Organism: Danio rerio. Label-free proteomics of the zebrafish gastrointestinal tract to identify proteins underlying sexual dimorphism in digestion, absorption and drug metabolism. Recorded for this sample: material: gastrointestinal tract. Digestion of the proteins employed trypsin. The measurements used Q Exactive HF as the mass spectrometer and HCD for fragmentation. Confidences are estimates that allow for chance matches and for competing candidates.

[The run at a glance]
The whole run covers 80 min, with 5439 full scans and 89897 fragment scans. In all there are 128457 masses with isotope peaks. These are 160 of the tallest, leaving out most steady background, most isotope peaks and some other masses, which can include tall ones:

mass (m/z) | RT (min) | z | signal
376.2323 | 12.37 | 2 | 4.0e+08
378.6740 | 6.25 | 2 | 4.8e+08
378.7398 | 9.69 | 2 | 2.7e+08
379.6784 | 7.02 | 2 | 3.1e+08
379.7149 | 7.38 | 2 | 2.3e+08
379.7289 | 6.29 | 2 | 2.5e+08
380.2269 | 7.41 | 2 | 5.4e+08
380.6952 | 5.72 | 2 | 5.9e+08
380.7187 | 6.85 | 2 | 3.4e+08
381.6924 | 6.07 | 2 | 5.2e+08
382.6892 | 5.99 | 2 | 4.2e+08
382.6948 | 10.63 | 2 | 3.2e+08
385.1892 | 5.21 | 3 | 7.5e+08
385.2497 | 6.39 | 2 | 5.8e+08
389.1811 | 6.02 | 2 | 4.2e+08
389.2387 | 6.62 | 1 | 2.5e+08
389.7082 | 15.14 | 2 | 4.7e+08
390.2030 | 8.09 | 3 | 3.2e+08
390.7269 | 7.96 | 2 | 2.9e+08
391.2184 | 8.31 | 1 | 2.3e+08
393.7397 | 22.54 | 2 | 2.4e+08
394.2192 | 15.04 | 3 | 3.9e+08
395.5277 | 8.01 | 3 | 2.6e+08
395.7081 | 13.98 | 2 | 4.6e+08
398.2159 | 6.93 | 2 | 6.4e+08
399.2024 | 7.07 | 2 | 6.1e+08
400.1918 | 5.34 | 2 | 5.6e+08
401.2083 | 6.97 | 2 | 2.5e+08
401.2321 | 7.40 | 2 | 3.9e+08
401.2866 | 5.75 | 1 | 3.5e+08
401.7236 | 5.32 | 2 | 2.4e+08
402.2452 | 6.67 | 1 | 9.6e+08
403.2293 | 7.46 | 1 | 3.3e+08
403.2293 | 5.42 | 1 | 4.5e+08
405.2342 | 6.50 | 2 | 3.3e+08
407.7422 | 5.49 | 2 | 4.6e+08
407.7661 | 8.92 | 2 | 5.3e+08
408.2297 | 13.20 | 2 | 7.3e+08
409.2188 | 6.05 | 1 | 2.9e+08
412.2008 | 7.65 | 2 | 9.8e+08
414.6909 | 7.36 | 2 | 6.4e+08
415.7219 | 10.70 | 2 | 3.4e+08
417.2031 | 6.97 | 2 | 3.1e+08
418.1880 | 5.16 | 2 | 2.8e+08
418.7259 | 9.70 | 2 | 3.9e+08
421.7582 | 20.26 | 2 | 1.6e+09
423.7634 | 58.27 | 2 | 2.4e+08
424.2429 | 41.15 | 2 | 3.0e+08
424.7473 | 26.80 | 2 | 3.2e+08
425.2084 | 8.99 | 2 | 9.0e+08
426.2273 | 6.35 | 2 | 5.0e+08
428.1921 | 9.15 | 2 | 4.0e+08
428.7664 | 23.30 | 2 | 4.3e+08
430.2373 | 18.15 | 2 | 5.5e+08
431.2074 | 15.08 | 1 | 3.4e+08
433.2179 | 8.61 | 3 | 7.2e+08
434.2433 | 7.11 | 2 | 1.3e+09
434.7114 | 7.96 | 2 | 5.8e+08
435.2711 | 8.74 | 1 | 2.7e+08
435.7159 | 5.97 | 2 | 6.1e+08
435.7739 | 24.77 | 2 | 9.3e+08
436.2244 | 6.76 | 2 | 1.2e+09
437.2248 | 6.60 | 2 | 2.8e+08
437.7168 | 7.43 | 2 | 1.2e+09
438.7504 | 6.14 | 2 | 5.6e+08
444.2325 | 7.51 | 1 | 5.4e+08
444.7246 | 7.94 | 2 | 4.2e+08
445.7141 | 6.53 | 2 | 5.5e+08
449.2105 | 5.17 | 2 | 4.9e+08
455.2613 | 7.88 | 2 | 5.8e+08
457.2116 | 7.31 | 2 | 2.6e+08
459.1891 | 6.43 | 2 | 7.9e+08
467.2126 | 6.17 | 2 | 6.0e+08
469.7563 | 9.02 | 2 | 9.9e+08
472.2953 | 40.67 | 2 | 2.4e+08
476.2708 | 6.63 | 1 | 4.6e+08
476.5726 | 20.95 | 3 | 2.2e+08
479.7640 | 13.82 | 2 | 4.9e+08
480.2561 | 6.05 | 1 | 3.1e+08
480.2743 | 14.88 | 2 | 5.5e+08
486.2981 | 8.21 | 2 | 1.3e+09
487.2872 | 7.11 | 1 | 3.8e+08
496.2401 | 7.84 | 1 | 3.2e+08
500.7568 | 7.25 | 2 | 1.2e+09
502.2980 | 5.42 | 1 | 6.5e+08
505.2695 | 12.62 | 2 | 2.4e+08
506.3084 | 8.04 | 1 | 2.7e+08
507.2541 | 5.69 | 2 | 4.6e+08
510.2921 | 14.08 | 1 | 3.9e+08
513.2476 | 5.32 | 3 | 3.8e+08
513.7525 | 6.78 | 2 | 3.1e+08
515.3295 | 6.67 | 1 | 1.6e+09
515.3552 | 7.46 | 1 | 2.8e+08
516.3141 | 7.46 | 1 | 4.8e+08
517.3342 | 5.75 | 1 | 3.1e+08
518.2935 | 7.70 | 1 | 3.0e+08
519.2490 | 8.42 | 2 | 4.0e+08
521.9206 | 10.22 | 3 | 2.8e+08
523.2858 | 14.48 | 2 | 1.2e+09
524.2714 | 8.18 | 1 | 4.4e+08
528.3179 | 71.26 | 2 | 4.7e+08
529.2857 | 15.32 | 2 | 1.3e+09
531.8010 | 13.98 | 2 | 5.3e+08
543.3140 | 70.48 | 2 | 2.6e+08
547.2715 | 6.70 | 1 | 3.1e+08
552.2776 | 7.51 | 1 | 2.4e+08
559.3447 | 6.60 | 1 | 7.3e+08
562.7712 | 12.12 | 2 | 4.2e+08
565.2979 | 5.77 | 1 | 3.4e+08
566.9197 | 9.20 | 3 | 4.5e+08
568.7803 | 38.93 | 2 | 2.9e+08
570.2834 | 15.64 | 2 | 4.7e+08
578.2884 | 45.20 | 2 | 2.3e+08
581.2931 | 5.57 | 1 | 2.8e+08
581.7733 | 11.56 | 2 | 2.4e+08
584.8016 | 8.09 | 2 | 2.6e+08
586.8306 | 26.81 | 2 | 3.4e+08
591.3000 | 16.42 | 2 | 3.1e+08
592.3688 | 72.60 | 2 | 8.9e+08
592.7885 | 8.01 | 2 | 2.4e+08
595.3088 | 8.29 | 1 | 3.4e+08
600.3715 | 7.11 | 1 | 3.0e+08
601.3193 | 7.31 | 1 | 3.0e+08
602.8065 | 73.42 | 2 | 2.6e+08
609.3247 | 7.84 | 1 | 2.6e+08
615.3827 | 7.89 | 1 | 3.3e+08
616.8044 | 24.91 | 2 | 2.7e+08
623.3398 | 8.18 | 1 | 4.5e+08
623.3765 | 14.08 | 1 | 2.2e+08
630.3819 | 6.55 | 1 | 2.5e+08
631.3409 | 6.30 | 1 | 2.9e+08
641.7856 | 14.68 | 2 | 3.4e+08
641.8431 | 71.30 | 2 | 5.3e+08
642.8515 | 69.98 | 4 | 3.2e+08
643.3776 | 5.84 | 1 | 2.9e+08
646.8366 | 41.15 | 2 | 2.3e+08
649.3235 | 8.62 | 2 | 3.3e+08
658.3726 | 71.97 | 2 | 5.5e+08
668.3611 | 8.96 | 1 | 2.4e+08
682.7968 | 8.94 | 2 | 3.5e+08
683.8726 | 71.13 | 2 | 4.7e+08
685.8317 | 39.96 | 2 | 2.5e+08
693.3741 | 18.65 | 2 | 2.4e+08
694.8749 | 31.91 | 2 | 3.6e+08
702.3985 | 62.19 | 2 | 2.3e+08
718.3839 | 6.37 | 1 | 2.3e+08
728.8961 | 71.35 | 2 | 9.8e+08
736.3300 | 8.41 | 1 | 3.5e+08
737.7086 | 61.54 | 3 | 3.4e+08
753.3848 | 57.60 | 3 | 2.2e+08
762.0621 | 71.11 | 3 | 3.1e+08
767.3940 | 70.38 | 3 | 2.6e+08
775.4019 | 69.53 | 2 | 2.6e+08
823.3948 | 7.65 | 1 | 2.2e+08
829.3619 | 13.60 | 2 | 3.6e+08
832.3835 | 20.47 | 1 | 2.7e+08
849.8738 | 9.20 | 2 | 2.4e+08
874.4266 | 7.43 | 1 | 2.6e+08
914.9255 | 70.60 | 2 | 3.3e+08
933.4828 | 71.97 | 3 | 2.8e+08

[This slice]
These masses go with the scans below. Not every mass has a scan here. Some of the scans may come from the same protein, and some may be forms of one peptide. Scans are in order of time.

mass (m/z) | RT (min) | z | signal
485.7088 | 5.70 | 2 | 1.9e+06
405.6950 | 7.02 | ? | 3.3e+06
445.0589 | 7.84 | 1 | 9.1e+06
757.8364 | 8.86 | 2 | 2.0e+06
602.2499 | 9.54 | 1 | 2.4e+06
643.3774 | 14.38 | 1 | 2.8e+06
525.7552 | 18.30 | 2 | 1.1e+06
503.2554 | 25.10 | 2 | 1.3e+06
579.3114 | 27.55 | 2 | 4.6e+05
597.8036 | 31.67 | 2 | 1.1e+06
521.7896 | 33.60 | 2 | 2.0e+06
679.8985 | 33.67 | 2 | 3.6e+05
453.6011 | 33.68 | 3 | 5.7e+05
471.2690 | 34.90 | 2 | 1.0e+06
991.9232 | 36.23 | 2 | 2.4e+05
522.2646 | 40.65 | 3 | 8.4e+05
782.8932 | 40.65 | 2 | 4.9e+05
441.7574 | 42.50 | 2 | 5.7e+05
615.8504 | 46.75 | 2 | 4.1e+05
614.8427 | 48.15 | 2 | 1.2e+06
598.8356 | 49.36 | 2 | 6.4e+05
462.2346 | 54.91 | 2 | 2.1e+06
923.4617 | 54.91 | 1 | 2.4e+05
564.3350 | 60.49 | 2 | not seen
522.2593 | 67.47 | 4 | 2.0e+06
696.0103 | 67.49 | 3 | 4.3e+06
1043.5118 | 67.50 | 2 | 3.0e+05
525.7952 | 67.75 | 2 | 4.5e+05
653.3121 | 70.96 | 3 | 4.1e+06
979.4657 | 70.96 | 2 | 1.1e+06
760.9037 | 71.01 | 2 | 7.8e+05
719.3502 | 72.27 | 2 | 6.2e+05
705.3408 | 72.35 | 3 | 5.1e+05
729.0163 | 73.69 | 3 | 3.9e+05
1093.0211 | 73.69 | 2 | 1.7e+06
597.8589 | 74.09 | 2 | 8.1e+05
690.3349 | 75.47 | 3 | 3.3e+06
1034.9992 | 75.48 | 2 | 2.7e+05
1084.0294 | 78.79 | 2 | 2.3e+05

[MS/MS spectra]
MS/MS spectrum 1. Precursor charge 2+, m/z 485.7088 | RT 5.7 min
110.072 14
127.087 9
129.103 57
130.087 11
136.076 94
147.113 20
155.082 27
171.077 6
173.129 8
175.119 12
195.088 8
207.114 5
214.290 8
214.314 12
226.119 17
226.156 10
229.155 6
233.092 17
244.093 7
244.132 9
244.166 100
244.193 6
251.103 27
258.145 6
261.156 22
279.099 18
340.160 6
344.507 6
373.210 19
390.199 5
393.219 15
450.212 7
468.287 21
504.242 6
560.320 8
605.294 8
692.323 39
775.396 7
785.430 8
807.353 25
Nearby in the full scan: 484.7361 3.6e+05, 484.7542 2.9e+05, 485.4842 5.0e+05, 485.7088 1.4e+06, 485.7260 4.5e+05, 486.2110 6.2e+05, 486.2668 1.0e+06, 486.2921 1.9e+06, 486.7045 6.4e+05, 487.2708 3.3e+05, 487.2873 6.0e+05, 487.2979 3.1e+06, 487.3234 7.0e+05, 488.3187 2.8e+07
Leading candidate: YDSTNENK 99%
Peak assignments:
y1-H2O	129.103
y1-NH3	130.087
imm Y	136.076
y1	147.113
y2-NH3	244.132
a2	251.103
y2	261.156
b2	279.099
y3	390.199
y4	504.242
y5	605.294
y6	692.323
y7	807.353

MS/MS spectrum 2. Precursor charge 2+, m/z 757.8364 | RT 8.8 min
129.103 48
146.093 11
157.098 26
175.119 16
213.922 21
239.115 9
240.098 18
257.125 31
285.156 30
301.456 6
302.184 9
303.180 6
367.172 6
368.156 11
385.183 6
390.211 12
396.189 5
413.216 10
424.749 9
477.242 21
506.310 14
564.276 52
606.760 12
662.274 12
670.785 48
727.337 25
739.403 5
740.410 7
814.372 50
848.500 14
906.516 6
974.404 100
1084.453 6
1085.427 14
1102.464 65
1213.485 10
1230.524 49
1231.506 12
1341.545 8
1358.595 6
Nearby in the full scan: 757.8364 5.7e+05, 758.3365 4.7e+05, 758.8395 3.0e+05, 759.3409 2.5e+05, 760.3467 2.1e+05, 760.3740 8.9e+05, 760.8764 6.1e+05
Leading candidate: GVQQQC[Carbamidomethyl]SYSSSQR 99%
Peak assignments:
a2	129.103
b2	157.098
y1	175.119
internal QQ	257.125
b3	285.156
y2	303.180
internal QQQ	385.183
y3	390.211
b4-NH3	396.189
b4	413.216
y4	477.242
y5	564.276
y10-H2O^2	606.760
y11-H2O^2	670.785
y6	727.337
y7	814.372
y8	974.404
y9-H2O	1084.453
y9-NH3	1085.427
y9	1102.464
y10-NH3	1213.485
y10	1230.524
y11-NH3	1341.545

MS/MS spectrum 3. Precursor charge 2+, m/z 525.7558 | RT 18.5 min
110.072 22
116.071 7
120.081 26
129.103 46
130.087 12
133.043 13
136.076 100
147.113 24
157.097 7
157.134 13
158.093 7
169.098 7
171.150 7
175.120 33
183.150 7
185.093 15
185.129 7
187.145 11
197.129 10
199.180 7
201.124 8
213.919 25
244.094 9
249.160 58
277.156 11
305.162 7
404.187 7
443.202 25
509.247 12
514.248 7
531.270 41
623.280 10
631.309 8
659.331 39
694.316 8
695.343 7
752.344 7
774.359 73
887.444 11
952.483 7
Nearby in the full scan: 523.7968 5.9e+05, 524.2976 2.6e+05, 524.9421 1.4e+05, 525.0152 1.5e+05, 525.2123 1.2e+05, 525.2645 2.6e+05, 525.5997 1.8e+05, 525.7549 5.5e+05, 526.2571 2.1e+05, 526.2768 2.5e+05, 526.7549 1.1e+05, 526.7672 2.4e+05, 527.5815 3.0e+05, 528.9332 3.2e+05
Leading candidate: YLDGAPVC[Carbamidomethyl]R 99%
Peak assignments:
imm C(cam)	133.043
imm Y	136.076
y1-NH3	158.093
internal AP	169.098
y1	175.120
internal PV	197.129
internal DGA	244.094
a2	249.160
b2	277.156
y4-NH3	514.248
y4	531.270
y6	659.331
y7	774.359
y8	887.444

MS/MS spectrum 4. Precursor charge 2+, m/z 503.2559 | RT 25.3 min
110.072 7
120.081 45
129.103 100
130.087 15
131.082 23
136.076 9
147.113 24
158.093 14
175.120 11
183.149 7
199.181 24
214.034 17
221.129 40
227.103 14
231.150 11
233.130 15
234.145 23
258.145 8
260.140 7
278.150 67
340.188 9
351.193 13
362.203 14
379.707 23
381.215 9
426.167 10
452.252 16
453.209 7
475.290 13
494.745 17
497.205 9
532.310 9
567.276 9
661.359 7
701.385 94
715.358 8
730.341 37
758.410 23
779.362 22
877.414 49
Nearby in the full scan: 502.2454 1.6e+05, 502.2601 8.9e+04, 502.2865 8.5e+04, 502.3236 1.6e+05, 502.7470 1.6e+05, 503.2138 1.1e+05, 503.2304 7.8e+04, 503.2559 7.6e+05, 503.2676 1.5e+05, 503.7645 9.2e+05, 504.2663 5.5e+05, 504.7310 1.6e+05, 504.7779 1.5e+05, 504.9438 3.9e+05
Leading candidate: KFYDAFSK 99%
Peak assignments:
imm F	120.081
y1-H2O	129.103
y1-NH3	130.087
imm Y	136.076
y1	147.113
y2	234.145
y3	381.215
internal FYD	426.167
y4	452.252
prec-NH3^2	494.745
internal FYDA	497.205
y5	567.276
y6	730.341
y7	877.414

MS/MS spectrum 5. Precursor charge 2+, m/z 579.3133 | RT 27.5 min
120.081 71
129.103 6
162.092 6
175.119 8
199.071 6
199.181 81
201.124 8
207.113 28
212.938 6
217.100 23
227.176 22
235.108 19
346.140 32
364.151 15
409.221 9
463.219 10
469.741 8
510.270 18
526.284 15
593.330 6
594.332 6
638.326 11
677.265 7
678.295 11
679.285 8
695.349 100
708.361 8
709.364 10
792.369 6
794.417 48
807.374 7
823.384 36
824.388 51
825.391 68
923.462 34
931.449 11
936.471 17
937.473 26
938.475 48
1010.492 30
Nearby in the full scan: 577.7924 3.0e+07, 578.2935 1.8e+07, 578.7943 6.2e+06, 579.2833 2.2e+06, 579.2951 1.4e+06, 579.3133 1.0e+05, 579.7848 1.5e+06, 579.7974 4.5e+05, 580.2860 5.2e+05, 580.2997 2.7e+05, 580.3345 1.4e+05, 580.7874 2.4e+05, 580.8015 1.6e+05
Leading candidate: unknown
Part of the spectrum fits: FSEVGQTSFR [z=2] - y1 175.119, b2 235.108, b3 364.151, y3 409.221, b4 463.219, y4 510.270, y5 638.326, y6 695.349, y7 794.417, y8 923.462, y9 1010.492

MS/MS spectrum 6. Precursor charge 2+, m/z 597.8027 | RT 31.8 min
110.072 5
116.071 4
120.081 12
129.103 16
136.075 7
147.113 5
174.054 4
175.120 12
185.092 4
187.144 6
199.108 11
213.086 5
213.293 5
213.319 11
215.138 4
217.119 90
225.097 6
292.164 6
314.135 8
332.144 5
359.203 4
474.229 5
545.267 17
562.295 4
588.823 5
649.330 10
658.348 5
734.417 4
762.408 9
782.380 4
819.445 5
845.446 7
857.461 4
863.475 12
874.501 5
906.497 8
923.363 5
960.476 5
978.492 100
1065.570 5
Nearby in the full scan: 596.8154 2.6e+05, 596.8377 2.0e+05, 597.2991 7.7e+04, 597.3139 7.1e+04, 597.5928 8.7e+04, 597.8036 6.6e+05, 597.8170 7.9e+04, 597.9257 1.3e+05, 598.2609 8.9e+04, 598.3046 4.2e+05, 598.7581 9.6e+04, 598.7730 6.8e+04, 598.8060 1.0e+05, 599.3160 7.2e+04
Leading candidate: IRYESLTDPT 99%
Peak assignments:
imm Y	136.075
internal DP-CO	185.092
internal LT-CO	187.144
y2-H2O	199.108
internal DP	213.086
internal LT	215.138
y2	217.119
y3-H2O	314.135
y3	332.144
b4-NH3	545.267
b4	562.295
b5	649.330
a6	734.417
b6	762.408
b7-H2O	845.446
b7	863.475
b8-H2O	960.476
b8	978.492

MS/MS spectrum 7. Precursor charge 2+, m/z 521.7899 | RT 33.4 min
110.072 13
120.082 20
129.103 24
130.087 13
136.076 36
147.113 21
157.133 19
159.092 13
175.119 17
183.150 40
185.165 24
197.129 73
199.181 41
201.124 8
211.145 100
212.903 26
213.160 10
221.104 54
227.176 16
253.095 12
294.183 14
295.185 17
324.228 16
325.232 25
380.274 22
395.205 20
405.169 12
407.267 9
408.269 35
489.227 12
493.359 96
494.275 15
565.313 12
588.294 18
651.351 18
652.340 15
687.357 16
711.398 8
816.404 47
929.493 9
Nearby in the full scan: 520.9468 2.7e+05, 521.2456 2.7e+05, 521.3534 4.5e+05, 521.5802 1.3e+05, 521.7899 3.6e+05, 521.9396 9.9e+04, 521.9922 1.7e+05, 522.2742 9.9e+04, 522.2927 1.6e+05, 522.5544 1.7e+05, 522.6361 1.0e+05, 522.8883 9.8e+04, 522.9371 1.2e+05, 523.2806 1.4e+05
Leading candidate: LLEVVC[Carbamidomethyl]GPR 99%
Peak assignments:
y1	175.119
a2	199.181
b2	227.176
y4	489.227
y5	588.294
y6	687.357
y7	816.404
y8	929.493

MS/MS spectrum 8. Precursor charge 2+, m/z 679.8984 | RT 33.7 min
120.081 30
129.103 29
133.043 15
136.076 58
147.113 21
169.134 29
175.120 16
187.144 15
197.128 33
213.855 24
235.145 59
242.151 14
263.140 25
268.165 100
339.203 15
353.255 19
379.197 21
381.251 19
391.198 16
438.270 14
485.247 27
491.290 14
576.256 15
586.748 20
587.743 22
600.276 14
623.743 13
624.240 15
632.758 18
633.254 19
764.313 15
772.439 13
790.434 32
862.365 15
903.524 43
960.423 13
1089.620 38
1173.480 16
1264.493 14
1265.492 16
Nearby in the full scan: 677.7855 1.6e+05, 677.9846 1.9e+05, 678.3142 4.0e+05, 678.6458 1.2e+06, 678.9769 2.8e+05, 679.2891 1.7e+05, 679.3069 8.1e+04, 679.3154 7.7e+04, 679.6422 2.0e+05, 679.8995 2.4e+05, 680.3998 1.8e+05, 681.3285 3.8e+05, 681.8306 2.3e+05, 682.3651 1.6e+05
Leading candidate: VGISVIAVESEKK 90%
Peak assignments:
a2	129.103
y1	147.113
b4-H2O	339.203
b5-H2O	438.270
y4	491.290
y7	790.434
y8	903.524
y10	1089.620

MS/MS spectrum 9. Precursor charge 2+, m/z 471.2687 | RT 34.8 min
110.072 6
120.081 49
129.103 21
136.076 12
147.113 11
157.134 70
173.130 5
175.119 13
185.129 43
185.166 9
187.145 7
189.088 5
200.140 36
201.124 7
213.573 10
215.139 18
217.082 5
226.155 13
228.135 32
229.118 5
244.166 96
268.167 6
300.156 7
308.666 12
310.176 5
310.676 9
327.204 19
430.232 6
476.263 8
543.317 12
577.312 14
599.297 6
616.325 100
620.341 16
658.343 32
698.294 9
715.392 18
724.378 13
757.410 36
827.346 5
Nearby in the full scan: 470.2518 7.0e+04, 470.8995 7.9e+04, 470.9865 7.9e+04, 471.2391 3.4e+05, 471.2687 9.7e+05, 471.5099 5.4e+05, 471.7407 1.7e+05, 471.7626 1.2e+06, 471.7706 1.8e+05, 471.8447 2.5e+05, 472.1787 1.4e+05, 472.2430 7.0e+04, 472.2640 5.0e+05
Leading candidate: ALVDLADPK 99%
Peak assignments:
y1-H2O	129.103
y1	147.113
a2	157.134
b2	185.129
y2-H2O	226.155
y2	244.166
internal DLA	300.156
y4	430.232
y5	543.317
y6	658.343
y7	757.410

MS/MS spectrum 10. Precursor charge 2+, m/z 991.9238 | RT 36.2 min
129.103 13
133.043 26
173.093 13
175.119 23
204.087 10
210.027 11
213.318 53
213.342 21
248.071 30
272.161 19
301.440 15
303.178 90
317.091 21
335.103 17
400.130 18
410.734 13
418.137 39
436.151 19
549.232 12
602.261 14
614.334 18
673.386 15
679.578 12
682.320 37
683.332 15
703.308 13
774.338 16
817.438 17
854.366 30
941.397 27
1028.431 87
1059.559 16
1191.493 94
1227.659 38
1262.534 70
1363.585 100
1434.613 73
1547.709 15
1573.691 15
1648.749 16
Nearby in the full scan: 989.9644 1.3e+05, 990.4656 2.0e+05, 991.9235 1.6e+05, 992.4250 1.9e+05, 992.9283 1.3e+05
Leading candidate: C[Carbamidomethyl]SSTLATAYSSGDYTDQR 99%
Peak assignments:
a1	133.043
internal AT	173.093
y1	175.119
b2	248.071
y2	303.178
b3-H2O	317.091
b3	335.103
b4-H2O	418.137
b4	436.151
b5	549.232
b6-H2O	602.261
y5	682.320
b7-H2O	703.308
y7	854.366
y8	941.397
y9	1028.431
y10	1191.493
y11	1262.534
y12	1363.585
y13	1434.613
y14	1547.709
y15	1648.749

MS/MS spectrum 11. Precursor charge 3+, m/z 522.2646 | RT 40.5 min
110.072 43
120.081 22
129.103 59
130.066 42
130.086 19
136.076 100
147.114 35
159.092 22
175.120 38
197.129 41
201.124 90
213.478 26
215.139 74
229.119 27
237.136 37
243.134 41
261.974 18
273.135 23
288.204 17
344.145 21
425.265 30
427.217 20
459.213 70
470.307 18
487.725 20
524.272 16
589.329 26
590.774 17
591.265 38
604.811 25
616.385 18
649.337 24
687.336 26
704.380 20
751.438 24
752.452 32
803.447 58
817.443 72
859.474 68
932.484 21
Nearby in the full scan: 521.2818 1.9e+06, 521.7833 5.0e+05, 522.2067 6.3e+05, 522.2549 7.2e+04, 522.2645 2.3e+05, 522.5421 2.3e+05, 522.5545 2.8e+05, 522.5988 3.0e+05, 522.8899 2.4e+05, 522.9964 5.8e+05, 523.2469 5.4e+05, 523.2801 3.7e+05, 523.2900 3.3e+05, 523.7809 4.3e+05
Leading candidate: EINPDHPIMETLR 99%
Peak assignments:
imm H	110.072
y1	175.120
a2	215.139
b2	243.134
y2	288.204
y10^2	604.811
y5	649.337
y7	859.474

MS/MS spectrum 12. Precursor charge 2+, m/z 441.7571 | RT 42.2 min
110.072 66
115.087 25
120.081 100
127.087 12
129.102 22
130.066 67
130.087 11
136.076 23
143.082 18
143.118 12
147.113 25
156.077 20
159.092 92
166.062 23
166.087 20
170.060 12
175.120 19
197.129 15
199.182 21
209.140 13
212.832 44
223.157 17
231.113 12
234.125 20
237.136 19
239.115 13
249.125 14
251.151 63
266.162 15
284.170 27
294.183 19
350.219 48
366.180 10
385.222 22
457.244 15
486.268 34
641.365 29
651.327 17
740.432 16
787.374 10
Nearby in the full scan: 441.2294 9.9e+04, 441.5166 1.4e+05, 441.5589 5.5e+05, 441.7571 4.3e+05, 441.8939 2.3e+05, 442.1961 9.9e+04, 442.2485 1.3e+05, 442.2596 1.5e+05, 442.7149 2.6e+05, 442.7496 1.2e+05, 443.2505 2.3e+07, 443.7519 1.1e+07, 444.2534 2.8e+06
Leading candidate: AAVALYFK 99%
Peak assignments:
a2	115.087
imm F	120.081
y1-H2O	129.102
y1-NH3	130.087
imm Y	136.076
b2	143.082
y1	147.113
y2	294.183
y3	457.244
y5	641.365
y6	740.432
Probable co-eluting peptide: LHVWDWTTHK [z=3] - b2 251.151, y2 284.170, b3 350.219, y3 385.222, y4 486.268, b5 651.327, y6 787.374

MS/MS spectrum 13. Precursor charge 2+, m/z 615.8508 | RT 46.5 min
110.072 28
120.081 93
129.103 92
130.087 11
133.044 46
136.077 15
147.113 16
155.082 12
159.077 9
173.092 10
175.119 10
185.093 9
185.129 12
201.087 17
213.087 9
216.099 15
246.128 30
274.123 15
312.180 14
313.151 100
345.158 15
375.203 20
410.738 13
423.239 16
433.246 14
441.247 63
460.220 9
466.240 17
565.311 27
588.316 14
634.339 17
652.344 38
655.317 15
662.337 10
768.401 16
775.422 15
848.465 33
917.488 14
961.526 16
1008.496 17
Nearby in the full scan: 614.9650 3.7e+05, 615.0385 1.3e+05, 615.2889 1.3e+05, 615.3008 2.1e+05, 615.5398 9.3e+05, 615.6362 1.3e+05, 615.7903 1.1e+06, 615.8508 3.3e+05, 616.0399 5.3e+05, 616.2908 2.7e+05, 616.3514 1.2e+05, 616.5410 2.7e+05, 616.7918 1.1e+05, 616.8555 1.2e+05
Relative to scan 8, this peptide measures about 128.10 Da lighter. Shared peaks include scan 8's y1. Moved by the same mass: that scan's y7 to 662.337 (y6 here), y8 to 775.422 (y7 here), y10 to 961.526 (y9 here).
Leading candidate: VGISVIAVESEK 85%
Peak assignments:
a2	129.103
y1-NH3	130.087
y1	147.113
y6	662.337
y7	775.422
y9	961.526

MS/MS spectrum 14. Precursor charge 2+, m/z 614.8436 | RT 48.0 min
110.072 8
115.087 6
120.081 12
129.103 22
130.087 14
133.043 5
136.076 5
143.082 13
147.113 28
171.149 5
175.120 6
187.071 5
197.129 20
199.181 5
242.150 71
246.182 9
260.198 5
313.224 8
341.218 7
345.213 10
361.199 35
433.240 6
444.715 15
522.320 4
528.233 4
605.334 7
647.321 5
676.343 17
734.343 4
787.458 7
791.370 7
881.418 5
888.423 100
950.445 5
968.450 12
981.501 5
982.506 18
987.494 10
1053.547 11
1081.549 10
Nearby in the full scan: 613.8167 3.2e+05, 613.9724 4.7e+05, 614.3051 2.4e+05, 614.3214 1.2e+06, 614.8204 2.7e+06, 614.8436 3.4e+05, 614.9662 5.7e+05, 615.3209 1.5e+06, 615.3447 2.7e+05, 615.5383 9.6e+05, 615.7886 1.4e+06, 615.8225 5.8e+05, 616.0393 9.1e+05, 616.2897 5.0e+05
Leading candidate: AAGEISIEIPTK 90%
Peak assignments:
a2	115.087
y1-H2O	129.103
y1-NH3	130.087
b2	143.082
y1	147.113
y3	345.213
y7	787.458

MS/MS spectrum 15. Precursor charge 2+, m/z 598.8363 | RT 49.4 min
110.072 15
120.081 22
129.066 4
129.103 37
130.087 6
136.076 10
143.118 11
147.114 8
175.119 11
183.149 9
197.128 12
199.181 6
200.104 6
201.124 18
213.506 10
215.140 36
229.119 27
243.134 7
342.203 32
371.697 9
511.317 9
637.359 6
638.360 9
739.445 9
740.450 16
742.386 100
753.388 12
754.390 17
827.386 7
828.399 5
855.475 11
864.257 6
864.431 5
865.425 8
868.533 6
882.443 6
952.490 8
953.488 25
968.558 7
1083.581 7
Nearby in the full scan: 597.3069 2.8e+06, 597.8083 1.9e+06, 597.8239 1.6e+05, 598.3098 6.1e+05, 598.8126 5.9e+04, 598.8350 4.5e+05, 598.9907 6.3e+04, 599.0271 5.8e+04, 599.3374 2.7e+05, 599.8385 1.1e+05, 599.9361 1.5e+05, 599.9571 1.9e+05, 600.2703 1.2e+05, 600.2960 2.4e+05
Leading candidate: IDIIPNVQER 85%
Peak assignments:
y1	175.119
a2	201.124
b2	229.119
b3	342.203
y6^2	371.697
y6	742.386
y7	855.475
y8	968.558
y9	1083.581

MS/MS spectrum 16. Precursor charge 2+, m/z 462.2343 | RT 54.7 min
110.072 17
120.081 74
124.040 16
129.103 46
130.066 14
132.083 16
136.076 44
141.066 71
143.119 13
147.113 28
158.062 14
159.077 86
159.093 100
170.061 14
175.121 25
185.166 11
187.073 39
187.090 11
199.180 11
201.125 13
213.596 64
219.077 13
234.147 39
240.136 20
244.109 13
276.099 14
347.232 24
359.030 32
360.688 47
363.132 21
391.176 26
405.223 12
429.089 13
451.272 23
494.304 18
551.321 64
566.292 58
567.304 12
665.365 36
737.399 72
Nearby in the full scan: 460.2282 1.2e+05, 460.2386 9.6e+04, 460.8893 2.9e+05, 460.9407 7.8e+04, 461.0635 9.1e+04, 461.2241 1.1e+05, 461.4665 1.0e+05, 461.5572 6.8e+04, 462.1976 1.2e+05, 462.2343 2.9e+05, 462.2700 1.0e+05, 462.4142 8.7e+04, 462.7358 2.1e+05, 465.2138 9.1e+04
Leading candidate: GEWGFLSK 98%
Peak assignments:
imm F	120.081
y1-H2O	129.103
y1	147.113
a2	159.077
imm W	159.093
b2	187.073
internal LS	201.125
y2	234.147
internal WG	244.109
y3	347.232
y6-NH3^2	360.688
y4	494.304
y5	551.321
y6	737.399

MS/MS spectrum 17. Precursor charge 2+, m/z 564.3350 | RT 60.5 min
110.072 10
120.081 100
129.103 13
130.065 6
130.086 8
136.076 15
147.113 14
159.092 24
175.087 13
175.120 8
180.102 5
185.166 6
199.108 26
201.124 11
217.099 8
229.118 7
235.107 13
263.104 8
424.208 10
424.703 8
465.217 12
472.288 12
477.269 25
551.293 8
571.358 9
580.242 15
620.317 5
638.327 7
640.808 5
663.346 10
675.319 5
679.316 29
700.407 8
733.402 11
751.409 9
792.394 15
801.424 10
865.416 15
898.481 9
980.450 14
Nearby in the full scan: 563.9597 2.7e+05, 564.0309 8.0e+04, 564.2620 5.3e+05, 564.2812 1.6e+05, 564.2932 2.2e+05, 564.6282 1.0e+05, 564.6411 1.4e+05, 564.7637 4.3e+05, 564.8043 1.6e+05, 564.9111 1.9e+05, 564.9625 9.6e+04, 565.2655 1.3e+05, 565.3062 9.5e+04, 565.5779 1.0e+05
Leading candidate: no confident match

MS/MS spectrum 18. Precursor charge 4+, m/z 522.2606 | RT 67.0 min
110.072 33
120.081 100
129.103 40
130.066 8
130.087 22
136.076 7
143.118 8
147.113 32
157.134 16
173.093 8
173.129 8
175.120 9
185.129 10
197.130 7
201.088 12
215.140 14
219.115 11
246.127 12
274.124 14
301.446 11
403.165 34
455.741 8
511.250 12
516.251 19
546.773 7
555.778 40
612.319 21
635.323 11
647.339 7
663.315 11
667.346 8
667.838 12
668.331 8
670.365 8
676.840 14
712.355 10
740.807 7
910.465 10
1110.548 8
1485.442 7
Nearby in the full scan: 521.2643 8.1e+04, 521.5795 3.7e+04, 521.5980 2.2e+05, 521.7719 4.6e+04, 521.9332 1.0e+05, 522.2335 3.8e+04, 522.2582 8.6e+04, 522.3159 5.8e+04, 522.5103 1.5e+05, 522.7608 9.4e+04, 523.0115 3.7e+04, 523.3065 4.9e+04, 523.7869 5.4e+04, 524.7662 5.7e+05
Leading candidate: C[Carbamidomethyl]LELFAELAEDKDNYKK 99%
Peak assignments:
imm F	120.081
y1-H2O	129.103
y1-NH3	130.087
imm Y	136.076
y1	147.113
internal LA-CO	157.134
internal AE-CO	173.093
internal LA	185.129
internal AE	201.088
internal FA	219.115
a2	246.127
b2	274.124
b3	403.165
y7^2	455.741
y8-H2O^2	511.250
b4	516.251
y9-H2O^2	546.773
y9^2	555.778
y10^2	612.319
a5	635.323
b5	663.315
y5	667.346
y11-H2O^2	667.838
y11-NH3^2	668.331
y11^2	676.840
y12^2	712.355
y7	910.465
y9	1110.548

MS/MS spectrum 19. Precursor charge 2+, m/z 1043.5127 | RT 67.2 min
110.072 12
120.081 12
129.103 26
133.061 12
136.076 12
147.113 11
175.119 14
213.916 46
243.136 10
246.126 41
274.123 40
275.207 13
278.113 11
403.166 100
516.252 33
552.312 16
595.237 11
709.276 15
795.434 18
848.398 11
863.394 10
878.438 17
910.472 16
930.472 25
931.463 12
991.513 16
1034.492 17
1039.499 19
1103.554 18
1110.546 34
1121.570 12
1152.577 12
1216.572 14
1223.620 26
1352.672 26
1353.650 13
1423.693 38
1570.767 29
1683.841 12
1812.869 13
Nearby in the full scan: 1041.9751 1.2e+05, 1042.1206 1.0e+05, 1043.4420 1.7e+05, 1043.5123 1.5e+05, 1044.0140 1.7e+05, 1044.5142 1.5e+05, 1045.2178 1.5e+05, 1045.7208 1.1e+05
The same neutral mass as scan 18, in a different charge state and at about the same time. Shared peaks include scan 18's b2, b3, b4, y1, y7 and y9.
Leading candidate: C[Carbamidomethyl]LELFAELAEDKDNYKK 99%
Peak assignments:
imm F	120.081
y1-H2O	129.103
imm Y	136.076
y1	147.113
a2	246.126
b2	274.123
y2	275.207
internal NY	278.113
b3	403.166
b4	516.252
y4	552.312
y6	795.434
b7	863.394
y7	910.472
prec-H2O^2	1034.492
y8	1039.499
y9	1110.546
y10	1223.620
y11	1352.672
y12	1423.693
y13	1570.767
y14	1683.841
y15	1812.869

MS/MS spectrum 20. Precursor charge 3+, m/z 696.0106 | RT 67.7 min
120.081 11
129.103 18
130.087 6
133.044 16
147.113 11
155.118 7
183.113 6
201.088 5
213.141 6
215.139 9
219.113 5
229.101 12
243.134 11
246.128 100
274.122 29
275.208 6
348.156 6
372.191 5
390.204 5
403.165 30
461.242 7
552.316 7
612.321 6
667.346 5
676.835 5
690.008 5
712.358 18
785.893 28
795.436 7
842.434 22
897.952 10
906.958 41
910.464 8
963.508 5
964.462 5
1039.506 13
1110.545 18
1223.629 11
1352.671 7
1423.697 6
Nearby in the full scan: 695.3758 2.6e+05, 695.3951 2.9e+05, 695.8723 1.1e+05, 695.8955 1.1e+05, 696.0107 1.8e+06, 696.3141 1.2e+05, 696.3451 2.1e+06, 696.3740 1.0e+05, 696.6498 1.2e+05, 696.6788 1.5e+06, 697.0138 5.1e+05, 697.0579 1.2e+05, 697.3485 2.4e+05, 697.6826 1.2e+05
Same neutral mass as scan 19, at another charge. Shared peaks include scan 19's y4, y6, y7, y8, y9, y10, y11 and y12.
Leading candidate: C[Carbamidomethyl]LELFAELAEDKDNYKK 99%
Peak assignments:
imm F	120.081
y1-H2O	129.103
y1-NH3	130.087
a1	133.044
y1	147.113
internal AE	201.088
internal LE-CO	215.139
internal FA	219.113
internal LE	243.134
a2	246.128
b2	274.122
y2	275.208
internal FAE	348.156
internal ELF-H2O	372.191
internal ELF	390.204
b3	403.165
internal ELFA	461.242
y4	552.316
y10^2	612.321
y5	667.346
y11^2	676.835
prec-H2O^3	690.008
y12^2	712.358
y13^2	785.893
y6	795.436
y14^2	842.434
y15-H2O^2	897.952
y15^2	906.958
y7	910.464
y8	1039.506
y9	1110.545
y10	1223.629
y11	1352.671
y12	1423.697

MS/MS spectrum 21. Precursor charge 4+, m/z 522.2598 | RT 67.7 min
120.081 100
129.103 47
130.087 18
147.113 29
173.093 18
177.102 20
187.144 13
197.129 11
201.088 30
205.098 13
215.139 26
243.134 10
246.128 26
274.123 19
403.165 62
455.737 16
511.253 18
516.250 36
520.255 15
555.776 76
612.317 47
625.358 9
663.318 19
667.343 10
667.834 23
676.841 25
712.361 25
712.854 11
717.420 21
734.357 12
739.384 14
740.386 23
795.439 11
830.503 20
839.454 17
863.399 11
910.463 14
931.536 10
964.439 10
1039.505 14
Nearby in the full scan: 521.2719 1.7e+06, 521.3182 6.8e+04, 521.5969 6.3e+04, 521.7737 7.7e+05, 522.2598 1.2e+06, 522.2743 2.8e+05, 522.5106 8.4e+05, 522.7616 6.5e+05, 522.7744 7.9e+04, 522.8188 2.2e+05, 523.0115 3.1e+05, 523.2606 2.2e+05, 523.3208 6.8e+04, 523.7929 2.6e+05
The same neutral mass as scan 20, in a different charge state and at about the same time. Shared peaks include scan 20's y1, y5, y6, y7, y8, y10^2, y11^2 and y12^2.
Leading candidate: C[Carbamidomethyl]LELFAELAEDKDNYKK 99%
Peak assignments:
imm F	120.081
y1-H2O	129.103
y1-NH3	130.087
y1	147.113
internal AE-CO	173.093
internal AE	201.088
internal LE-CO	215.139
internal LE	243.134
a2	246.128
b2	274.123
b3	403.165
y7^2	455.737
y8-H2O^2	511.253
b4	516.250
y8^2	520.255
y9^2	555.776
y10^2	612.317
b5	663.318
y5	667.343
y11-H2O^2	667.834
y11^2	676.841
y12^2	712.361
b6	734.357
y6	795.439
b7	863.399
y7	910.463
y8	1039.505

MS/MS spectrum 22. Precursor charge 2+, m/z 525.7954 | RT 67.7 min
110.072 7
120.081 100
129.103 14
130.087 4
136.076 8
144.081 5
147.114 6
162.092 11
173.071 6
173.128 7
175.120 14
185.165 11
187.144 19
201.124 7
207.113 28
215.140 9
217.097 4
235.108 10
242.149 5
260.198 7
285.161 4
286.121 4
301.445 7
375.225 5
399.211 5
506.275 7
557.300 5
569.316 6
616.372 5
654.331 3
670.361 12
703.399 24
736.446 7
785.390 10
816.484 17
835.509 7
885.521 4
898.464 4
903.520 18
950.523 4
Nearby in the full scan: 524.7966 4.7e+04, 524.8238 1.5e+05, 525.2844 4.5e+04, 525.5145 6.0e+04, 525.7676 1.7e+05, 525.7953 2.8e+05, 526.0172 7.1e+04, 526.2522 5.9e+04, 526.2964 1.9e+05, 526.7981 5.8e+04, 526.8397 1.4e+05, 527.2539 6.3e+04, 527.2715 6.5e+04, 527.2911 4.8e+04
Leading candidate: FSLSLQDLK 99%
Peak assignments:
imm F	120.081
y1-H2O	129.103
y1-NH3	130.087
y1	147.114
internal SL-CO	173.128
internal SL	201.124
a2	207.113
b2-H2O	217.097
b2	235.108
internal LQ	242.149
y2	260.198
y3	375.225
y5	616.372
y6	703.399
y7	816.484
y8	903.520

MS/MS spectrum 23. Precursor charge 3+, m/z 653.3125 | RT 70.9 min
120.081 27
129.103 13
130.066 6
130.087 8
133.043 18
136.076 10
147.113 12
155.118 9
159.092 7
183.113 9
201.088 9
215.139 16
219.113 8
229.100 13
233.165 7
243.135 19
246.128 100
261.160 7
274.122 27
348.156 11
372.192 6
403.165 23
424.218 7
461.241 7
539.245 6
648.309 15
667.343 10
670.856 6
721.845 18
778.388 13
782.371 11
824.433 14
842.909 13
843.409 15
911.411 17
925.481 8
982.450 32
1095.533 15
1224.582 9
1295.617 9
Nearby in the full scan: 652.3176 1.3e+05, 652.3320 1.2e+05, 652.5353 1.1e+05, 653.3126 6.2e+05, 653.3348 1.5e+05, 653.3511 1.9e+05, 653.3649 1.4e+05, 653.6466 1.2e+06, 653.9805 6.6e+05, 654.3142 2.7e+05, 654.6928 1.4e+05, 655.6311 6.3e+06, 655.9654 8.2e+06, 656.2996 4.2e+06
Against scan 20, the neutral mass is about 128.09 Da lighter. Shared peaks include that scan's b2, b3 and y1. Shifted by that mass: that scan's y4 to 424.218 (y3 here), y5 to 539.245 (y4 here), y6 to 667.343 (y5 here), y7 to 782.371 (y6 here), y8 to 911.411 (y7 here).
Leading candidate: C[Carbamidomethyl]LELFAELAEDKDNYK 99%
Peak assignments:
imm F	120.081
y1-H2O	129.103
y1-NH3	130.087
a1	133.043
imm Y	136.076
y1	147.113
internal AE	201.088
internal LE-CO	215.139
internal FA	219.113
internal LF-CO	233.165
internal LE	243.135
a2	246.128
internal LF	261.160
b2	274.122
internal FAE	348.156
b3	403.165
y3	424.218
internal ELFA	461.241
y4	539.245
y11^2	648.309
y5	667.343
y12^2	721.845
y13^2	778.388
y6	782.371
y14^2	842.909
y14^2 isotope	843.409
y7	911.411
y8	982.450
y9	1095.533
y10	1224.582
y11	1295.617

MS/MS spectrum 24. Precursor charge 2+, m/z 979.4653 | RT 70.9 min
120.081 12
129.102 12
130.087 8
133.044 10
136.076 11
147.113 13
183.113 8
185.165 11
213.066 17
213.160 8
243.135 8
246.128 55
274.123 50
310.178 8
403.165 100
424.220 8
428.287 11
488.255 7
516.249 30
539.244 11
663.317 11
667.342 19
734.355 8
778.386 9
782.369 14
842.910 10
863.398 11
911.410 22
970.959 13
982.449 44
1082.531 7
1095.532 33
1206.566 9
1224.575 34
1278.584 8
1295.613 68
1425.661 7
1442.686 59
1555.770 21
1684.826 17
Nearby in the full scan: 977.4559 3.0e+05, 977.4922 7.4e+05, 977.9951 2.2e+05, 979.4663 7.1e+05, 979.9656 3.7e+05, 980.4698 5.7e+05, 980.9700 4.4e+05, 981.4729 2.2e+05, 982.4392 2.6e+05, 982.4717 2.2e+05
Same neutral mass as scan 23, in a different charge state and at about the same time. Shared peaks include scan 23's y6, y7, y8, y9, y10, y11, y13^2 and y14^2.
Leading candidate: C[Carbamidomethyl]LELFAELAEDKDNYK 99%
Peak assignments:
imm F	120.081
y1-H2O	129.102
y1-NH3	130.087
a1	133.044
imm Y	136.076
y1	147.113
internal LE	243.135
a2	246.128
b2	274.123
y2	310.178
b3	403.165
y3	424.220
a4	488.255
b4	516.249
y4	539.244
b5	663.317
y5	667.342
b6	734.355
y13^2	778.386
y6	782.369
y14^2	842.910
b7	863.398
y7	911.410
prec-NH3^2	970.959
y8	982.449
y9	1095.532
y10-H2O	1206.566
y10	1224.575
y11-NH3	1278.584
y11	1295.613
y12-NH3	1425.661
y12	1442.686
y13	1555.770

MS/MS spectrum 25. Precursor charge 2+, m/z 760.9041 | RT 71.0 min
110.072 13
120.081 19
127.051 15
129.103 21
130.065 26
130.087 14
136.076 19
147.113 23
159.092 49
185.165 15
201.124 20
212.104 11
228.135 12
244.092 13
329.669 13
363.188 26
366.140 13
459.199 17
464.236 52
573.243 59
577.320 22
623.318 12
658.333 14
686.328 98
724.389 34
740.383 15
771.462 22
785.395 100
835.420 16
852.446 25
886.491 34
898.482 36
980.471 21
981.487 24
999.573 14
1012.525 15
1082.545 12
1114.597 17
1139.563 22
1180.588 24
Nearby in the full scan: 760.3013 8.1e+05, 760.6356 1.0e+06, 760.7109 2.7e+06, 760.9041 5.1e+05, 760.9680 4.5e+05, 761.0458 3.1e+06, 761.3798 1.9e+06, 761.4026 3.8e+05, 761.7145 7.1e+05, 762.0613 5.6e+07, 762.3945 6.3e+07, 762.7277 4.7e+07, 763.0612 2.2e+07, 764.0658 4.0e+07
Leading candidate: VLQSLDELGDYIR 90%
Peak assignments:
imm Y	136.076
a2	185.165
y5	623.318
b7	785.395
b8	898.482
y8	980.471
y10	1180.588

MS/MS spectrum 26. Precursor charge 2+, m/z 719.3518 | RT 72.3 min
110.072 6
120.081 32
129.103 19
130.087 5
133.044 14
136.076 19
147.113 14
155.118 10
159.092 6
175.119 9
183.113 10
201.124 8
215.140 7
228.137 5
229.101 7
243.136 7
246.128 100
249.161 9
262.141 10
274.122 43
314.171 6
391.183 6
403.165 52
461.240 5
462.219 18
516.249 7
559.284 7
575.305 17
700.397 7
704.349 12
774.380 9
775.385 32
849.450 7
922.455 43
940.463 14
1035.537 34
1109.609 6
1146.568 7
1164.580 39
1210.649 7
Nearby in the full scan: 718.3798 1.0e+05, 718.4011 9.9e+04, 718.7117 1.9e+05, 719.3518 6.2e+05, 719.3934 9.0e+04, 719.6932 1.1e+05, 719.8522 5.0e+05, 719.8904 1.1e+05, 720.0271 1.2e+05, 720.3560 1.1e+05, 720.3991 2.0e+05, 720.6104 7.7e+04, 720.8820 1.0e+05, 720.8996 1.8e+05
Relative to scan 23, this peptide measures about 520.23 Da lighter. Shared peaks include that scan's b2, b3 and y1. Shifted by that mass: that scan's y6 to 262.141 (y2 here), y7 to 391.183 (y3 here), y8 to 462.219 (y4 here), y9 to 575.305 (y5 here), y10 to 704.349 (y6 here).
Leading candidate: C[Carbamidomethyl]LELFAELAEDK 99%
Peak assignments:
imm F	120.081
y1-H2O	129.103
y1-NH3	130.087
a1	133.044
y1	147.113
internal LE-CO	215.140
internal LE	243.136
a2	246.128
y2	262.141
b2	274.122
internal AEL	314.171
y3	391.183
b3	403.165
internal ELFA	461.240
y4	462.219
b4	516.249
y5	575.305
y6	704.349
y7	775.385
y8	922.455
y9	1035.537
y10-H2O	1146.568
y10	1164.580

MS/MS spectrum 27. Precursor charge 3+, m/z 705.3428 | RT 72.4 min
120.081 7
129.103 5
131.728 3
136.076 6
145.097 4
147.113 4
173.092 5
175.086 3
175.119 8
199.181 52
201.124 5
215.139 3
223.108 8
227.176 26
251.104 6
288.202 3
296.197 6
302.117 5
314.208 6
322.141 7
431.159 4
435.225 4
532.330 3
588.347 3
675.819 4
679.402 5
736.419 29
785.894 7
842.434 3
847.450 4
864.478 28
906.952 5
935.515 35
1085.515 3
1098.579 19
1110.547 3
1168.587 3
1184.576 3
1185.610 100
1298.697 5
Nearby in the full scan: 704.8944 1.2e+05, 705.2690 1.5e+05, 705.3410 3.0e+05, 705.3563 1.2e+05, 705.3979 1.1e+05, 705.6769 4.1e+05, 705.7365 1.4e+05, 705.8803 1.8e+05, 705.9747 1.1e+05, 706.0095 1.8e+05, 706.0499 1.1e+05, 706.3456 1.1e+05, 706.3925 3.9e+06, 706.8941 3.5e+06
Leading candidate: [Formyl]-C[Carbamidomethyl]LELFAELAEDKDNYKK 35%
Peak assignments:
imm F	120.081
y1-H2O	129.103
imm Y	136.076
y1	147.113
b2	302.117
b3	431.159
y13^2	785.894
y14^2	842.434
y15^2	906.952
y9	1110.547

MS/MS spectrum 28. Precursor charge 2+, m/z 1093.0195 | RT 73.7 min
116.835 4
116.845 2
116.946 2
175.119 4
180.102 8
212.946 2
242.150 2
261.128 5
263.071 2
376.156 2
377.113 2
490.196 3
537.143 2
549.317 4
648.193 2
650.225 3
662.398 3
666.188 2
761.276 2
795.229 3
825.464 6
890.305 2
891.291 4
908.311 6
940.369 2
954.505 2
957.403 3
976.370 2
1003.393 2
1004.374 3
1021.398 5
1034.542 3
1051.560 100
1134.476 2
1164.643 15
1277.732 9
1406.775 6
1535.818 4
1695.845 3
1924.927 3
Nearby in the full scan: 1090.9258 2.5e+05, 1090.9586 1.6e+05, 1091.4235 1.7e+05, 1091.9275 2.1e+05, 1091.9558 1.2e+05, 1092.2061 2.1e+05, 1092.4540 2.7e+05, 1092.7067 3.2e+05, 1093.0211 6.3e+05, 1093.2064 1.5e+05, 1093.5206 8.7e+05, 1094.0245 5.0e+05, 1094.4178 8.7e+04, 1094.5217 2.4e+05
Leading candidate: IM[Oxidation]DNC[Carbamidomethyl]EELIPEYLNFIR 99%
Peak assignments:
y1	175.119
b2	261.128
internal M[Oxidation]D	263.071
b3	376.156
internal M[Oxidation]DN	377.113
b4	490.196
internal M[Oxidation]DNC[Carbamidomethyl]	537.143
y4	549.317
b5	650.225
y5	662.398
y6	825.464
b7-H2O	890.305
b7-NH3	891.291
b7	908.311
y7	954.505
b8-CH4SO	957.403
b8-H2O	1003.393
b8-NH3	1004.374
b8	1021.398
y8-NH3	1034.542
y8	1051.560
b9	1134.476
y9	1164.643
y10	1277.732
y11	1406.775
y12	1535.818
y13	1695.845
y15	1924.927

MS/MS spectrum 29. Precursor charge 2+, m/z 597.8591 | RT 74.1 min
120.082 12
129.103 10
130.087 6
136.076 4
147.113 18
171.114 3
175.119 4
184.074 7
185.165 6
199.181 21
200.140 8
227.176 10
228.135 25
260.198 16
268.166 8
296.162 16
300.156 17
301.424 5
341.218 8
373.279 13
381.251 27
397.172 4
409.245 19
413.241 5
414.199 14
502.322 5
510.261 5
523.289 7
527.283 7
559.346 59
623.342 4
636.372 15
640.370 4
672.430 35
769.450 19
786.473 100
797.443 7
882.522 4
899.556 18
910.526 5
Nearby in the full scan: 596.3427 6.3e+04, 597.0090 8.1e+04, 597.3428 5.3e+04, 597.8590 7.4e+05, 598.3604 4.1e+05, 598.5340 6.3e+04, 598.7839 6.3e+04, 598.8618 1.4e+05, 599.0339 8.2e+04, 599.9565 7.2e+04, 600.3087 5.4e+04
Leading candidate: [Gln->pyro-Glu]-QALINIGEILK 99%
Peak assignments:
y1-H2O	129.103
y1-NH3	130.087
y1	147.113
internal IG	171.114
internal LI-CO	199.181
internal IN-CO	200.140
internal LI	227.176
internal IN	228.135
y2	260.198
a3	268.166
b3	296.162
internal IGE	300.156
internal LIN	341.218
y3	373.279
a4	381.251
b4	409.245
internal IGEI	413.241
internal NIGE	414.199
y4	502.322
b5	523.289
y5	559.346
b6	636.372
y6	672.430
y7-NH3	769.450
y7	786.473
y8-NH3	882.522
y8	899.556

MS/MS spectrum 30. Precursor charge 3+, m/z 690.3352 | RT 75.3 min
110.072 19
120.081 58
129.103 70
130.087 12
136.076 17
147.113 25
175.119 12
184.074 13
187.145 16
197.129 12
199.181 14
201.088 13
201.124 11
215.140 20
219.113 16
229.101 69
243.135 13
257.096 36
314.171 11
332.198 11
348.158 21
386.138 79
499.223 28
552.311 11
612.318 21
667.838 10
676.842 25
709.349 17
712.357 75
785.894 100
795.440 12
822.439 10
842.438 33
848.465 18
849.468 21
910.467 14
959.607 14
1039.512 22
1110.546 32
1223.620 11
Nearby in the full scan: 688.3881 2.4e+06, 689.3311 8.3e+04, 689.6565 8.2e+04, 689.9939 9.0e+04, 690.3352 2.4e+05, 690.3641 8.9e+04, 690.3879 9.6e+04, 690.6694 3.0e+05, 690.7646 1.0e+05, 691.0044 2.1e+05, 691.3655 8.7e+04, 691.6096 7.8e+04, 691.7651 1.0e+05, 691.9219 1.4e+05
Relative to scan 20, this peptide measures about 17.03 Da lighter. Recurring here: that scan's y8, y9, y10, y10^2, y11^2, y12^2, y13^2 and y14^2. Shifted by that mass: scan 20's b2 to 257.096, b3 to 386.138.
Leading candidate: C[Pyro-carbamidomethyl]LELFAELAEDKDNYKK 75%
Peak assignments:
imm F	120.081
y1-H2O	129.103
y1-NH3	130.087
imm Y	136.076
y1	147.113
internal AE	201.088
internal LE-CO	215.140
internal FA	219.113
a2	229.101
internal LE	243.135
b2	257.096
internal AEL	314.171
internal LFA	332.198
internal FAE	348.158
b3	386.138
b4	499.223
y4	552.311
y10^2	612.318
y11-H2O^2	667.838
y11^2	676.842
y12^2	712.357
y13^2	785.894
y6	795.440
y14^2	842.438
y7	910.467
y8	1039.512
y9	1110.546
y10	1223.620

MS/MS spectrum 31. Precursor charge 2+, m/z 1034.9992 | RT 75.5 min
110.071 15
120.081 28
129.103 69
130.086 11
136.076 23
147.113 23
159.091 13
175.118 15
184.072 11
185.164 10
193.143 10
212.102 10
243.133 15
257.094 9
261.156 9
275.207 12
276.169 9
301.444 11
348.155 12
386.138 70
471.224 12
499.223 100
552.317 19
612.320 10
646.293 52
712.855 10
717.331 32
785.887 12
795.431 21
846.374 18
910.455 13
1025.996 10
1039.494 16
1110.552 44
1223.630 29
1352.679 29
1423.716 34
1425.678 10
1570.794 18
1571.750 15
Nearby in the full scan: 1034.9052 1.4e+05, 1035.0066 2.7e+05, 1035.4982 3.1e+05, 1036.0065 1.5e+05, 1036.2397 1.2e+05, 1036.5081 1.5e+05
Against scan 20, this peptide measures about 17.03 Da lighter. Shared peaks include that scan's y7, y8, y9, y10, y10^2, y11, y12 and y13^2. Moved by the same mass: that scan's b2 to 257.094, b3 to 386.138.
Leading candidate: C[Pyro-carbamidomethyl]LELFAELAEDKDNYKK 75%
Peak assignments:
imm F	120.081
y1-H2O	129.103
y1-NH3	130.086
imm Y	136.076
y1	147.113
internal LE	243.133
b2	257.094
y2	275.207
internal FAE	348.155
b3	386.138
b4	499.223
y4	552.317
y10^2	612.320
b5	646.293
b6	717.331
y13^2	785.887
y6	795.431
b7	846.374
y7	910.455
prec-H2O^2	1025.996
y8	1039.494
y9	1110.552
y10	1223.630
y11	1352.679
y12	1423.716
y13	1570.794

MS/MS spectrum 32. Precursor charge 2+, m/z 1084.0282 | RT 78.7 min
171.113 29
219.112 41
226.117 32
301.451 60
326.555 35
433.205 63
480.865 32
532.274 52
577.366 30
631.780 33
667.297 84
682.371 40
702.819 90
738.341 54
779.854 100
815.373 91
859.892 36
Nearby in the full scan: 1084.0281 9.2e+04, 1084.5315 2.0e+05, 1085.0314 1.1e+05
Leading candidate: unassigned

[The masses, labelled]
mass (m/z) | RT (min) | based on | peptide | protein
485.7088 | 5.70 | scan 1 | YDSTNENK | pcsk1
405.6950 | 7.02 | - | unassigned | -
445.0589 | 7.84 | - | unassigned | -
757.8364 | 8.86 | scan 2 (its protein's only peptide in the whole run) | GVQQQC[Carbamidomethyl]SYSSSQR | ctss2.1 (rests on one peptide)
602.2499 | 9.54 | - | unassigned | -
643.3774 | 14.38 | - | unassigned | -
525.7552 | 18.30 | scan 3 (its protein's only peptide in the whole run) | YLDGAPVC[Carbamidomethyl]R | ggcx (rests on one peptide)
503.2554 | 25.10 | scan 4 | KFYDAFSK | hsp90ab1
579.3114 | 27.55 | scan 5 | unassigned | -
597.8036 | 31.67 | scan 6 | IRYESLTDPT | hsp90ab1
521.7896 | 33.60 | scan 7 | LLEVVC[Carbamidomethyl]GPR | ehhadh
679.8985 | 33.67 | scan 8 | VGISVIAVESEKK | ehhadh
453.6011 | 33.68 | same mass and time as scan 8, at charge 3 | VGISVIAVESEKK | ehhadh
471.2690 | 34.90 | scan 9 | ALVDLADPK | pcsk1
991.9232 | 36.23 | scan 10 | C[Carbamidomethyl]SSTLATAYSSGDYTDQR | pcsk1
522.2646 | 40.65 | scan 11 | EINPDHPIMETLR | hsp90ab1
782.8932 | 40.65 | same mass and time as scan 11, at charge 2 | EINPDHPIMETLR | hsp90ab1
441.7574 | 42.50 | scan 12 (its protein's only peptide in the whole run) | AAVALYFK | nat8l2 (rests on one peptide)
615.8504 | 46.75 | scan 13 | VGISVIAVESEK | ehhadh
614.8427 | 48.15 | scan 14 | AAGEISIEIPTK | pcsk1
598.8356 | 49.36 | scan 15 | IDIIPNVQER | hsp90ab1
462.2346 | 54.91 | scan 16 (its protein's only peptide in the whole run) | GEWGFLSK | gja12.1 (rests on one peptide)
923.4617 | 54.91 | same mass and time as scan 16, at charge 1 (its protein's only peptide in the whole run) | GEWGFLSK | gja12.1 (rests on one peptide)
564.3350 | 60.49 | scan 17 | unassigned | -
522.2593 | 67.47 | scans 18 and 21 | C[Carbamidomethyl]LELFAELAEDKDNYKK | hsp90ab1
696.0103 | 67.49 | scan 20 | C[Carbamidomethyl]LELFAELAEDKDNYKK | hsp90ab1
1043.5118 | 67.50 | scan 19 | C[Carbamidomethyl]LELFAELAEDKDNYKK | hsp90ab1
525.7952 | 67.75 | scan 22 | FSLSLQDLK | ehhadh
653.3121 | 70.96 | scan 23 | C[Carbamidomethyl]LELFAELAEDKDNYK | hsp90ab1
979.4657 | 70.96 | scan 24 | C[Carbamidomethyl]LELFAELAEDKDNYK | hsp90ab1
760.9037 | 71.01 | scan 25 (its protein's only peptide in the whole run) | VLQSLDELGDYIR | sptlc3 (rests on one peptide)
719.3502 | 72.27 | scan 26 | C[Carbamidomethyl]LELFAELAEDK | hsp90ab1
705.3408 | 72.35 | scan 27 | [Formyl]-C[Carbamidomethyl]LELFAELAEDKDNYKK (only a guess) | hsp90ab1, if the peptide is right
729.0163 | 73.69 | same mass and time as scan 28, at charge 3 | IM[Oxidation]DNC[Carbamidomethyl]EELIPEYLNFIR | hsp90ab1
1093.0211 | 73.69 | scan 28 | IM[Oxidation]DNC[Carbamidomethyl]EELIPEYLNFIR | hsp90ab1
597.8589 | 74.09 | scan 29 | [Gln->pyro-Glu]-QALINIGEILK | rida
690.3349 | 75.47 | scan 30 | C[Pyro-carbamidomethyl]LELFAELAEDKDNYKK (uncertain) | hsp90ab1, if the peptide is right
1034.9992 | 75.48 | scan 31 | C[Pyro-carbamidomethyl]LELFAELAEDKDNYKK (uncertain) | hsp90ab1, if the peptide is right
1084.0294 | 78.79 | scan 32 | unassigned | -

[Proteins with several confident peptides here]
- Scans 1, 9, 10 and 14: 4 peptides of Neuroendocrine convertase 1 (pcsk1, B6VCA1). These scans cover residues 203-210, 350-367, 451-459 and 484-495 of its 755 residues.
- Scans 4, 6, 11, 15, 18, 19, 20, 21, 23, 24, 26 and 28: 8 peptides of Heat shock protein HSP 90-beta (hsp90ab1, O57521). These scans cover residues 53-62, 72-81, 361-377, 411-434 and 626-638 of its 725 residues. Scans 27, 30 and 31 may belong here too.
- Scans 7, 8, 13 and 22: 4 peptides of Peroxisomal bifunctional enzyme (ehhadh, Q6NYL3). These scans cover residues 317-329, 360-368 and 437-445 of its 718 residues.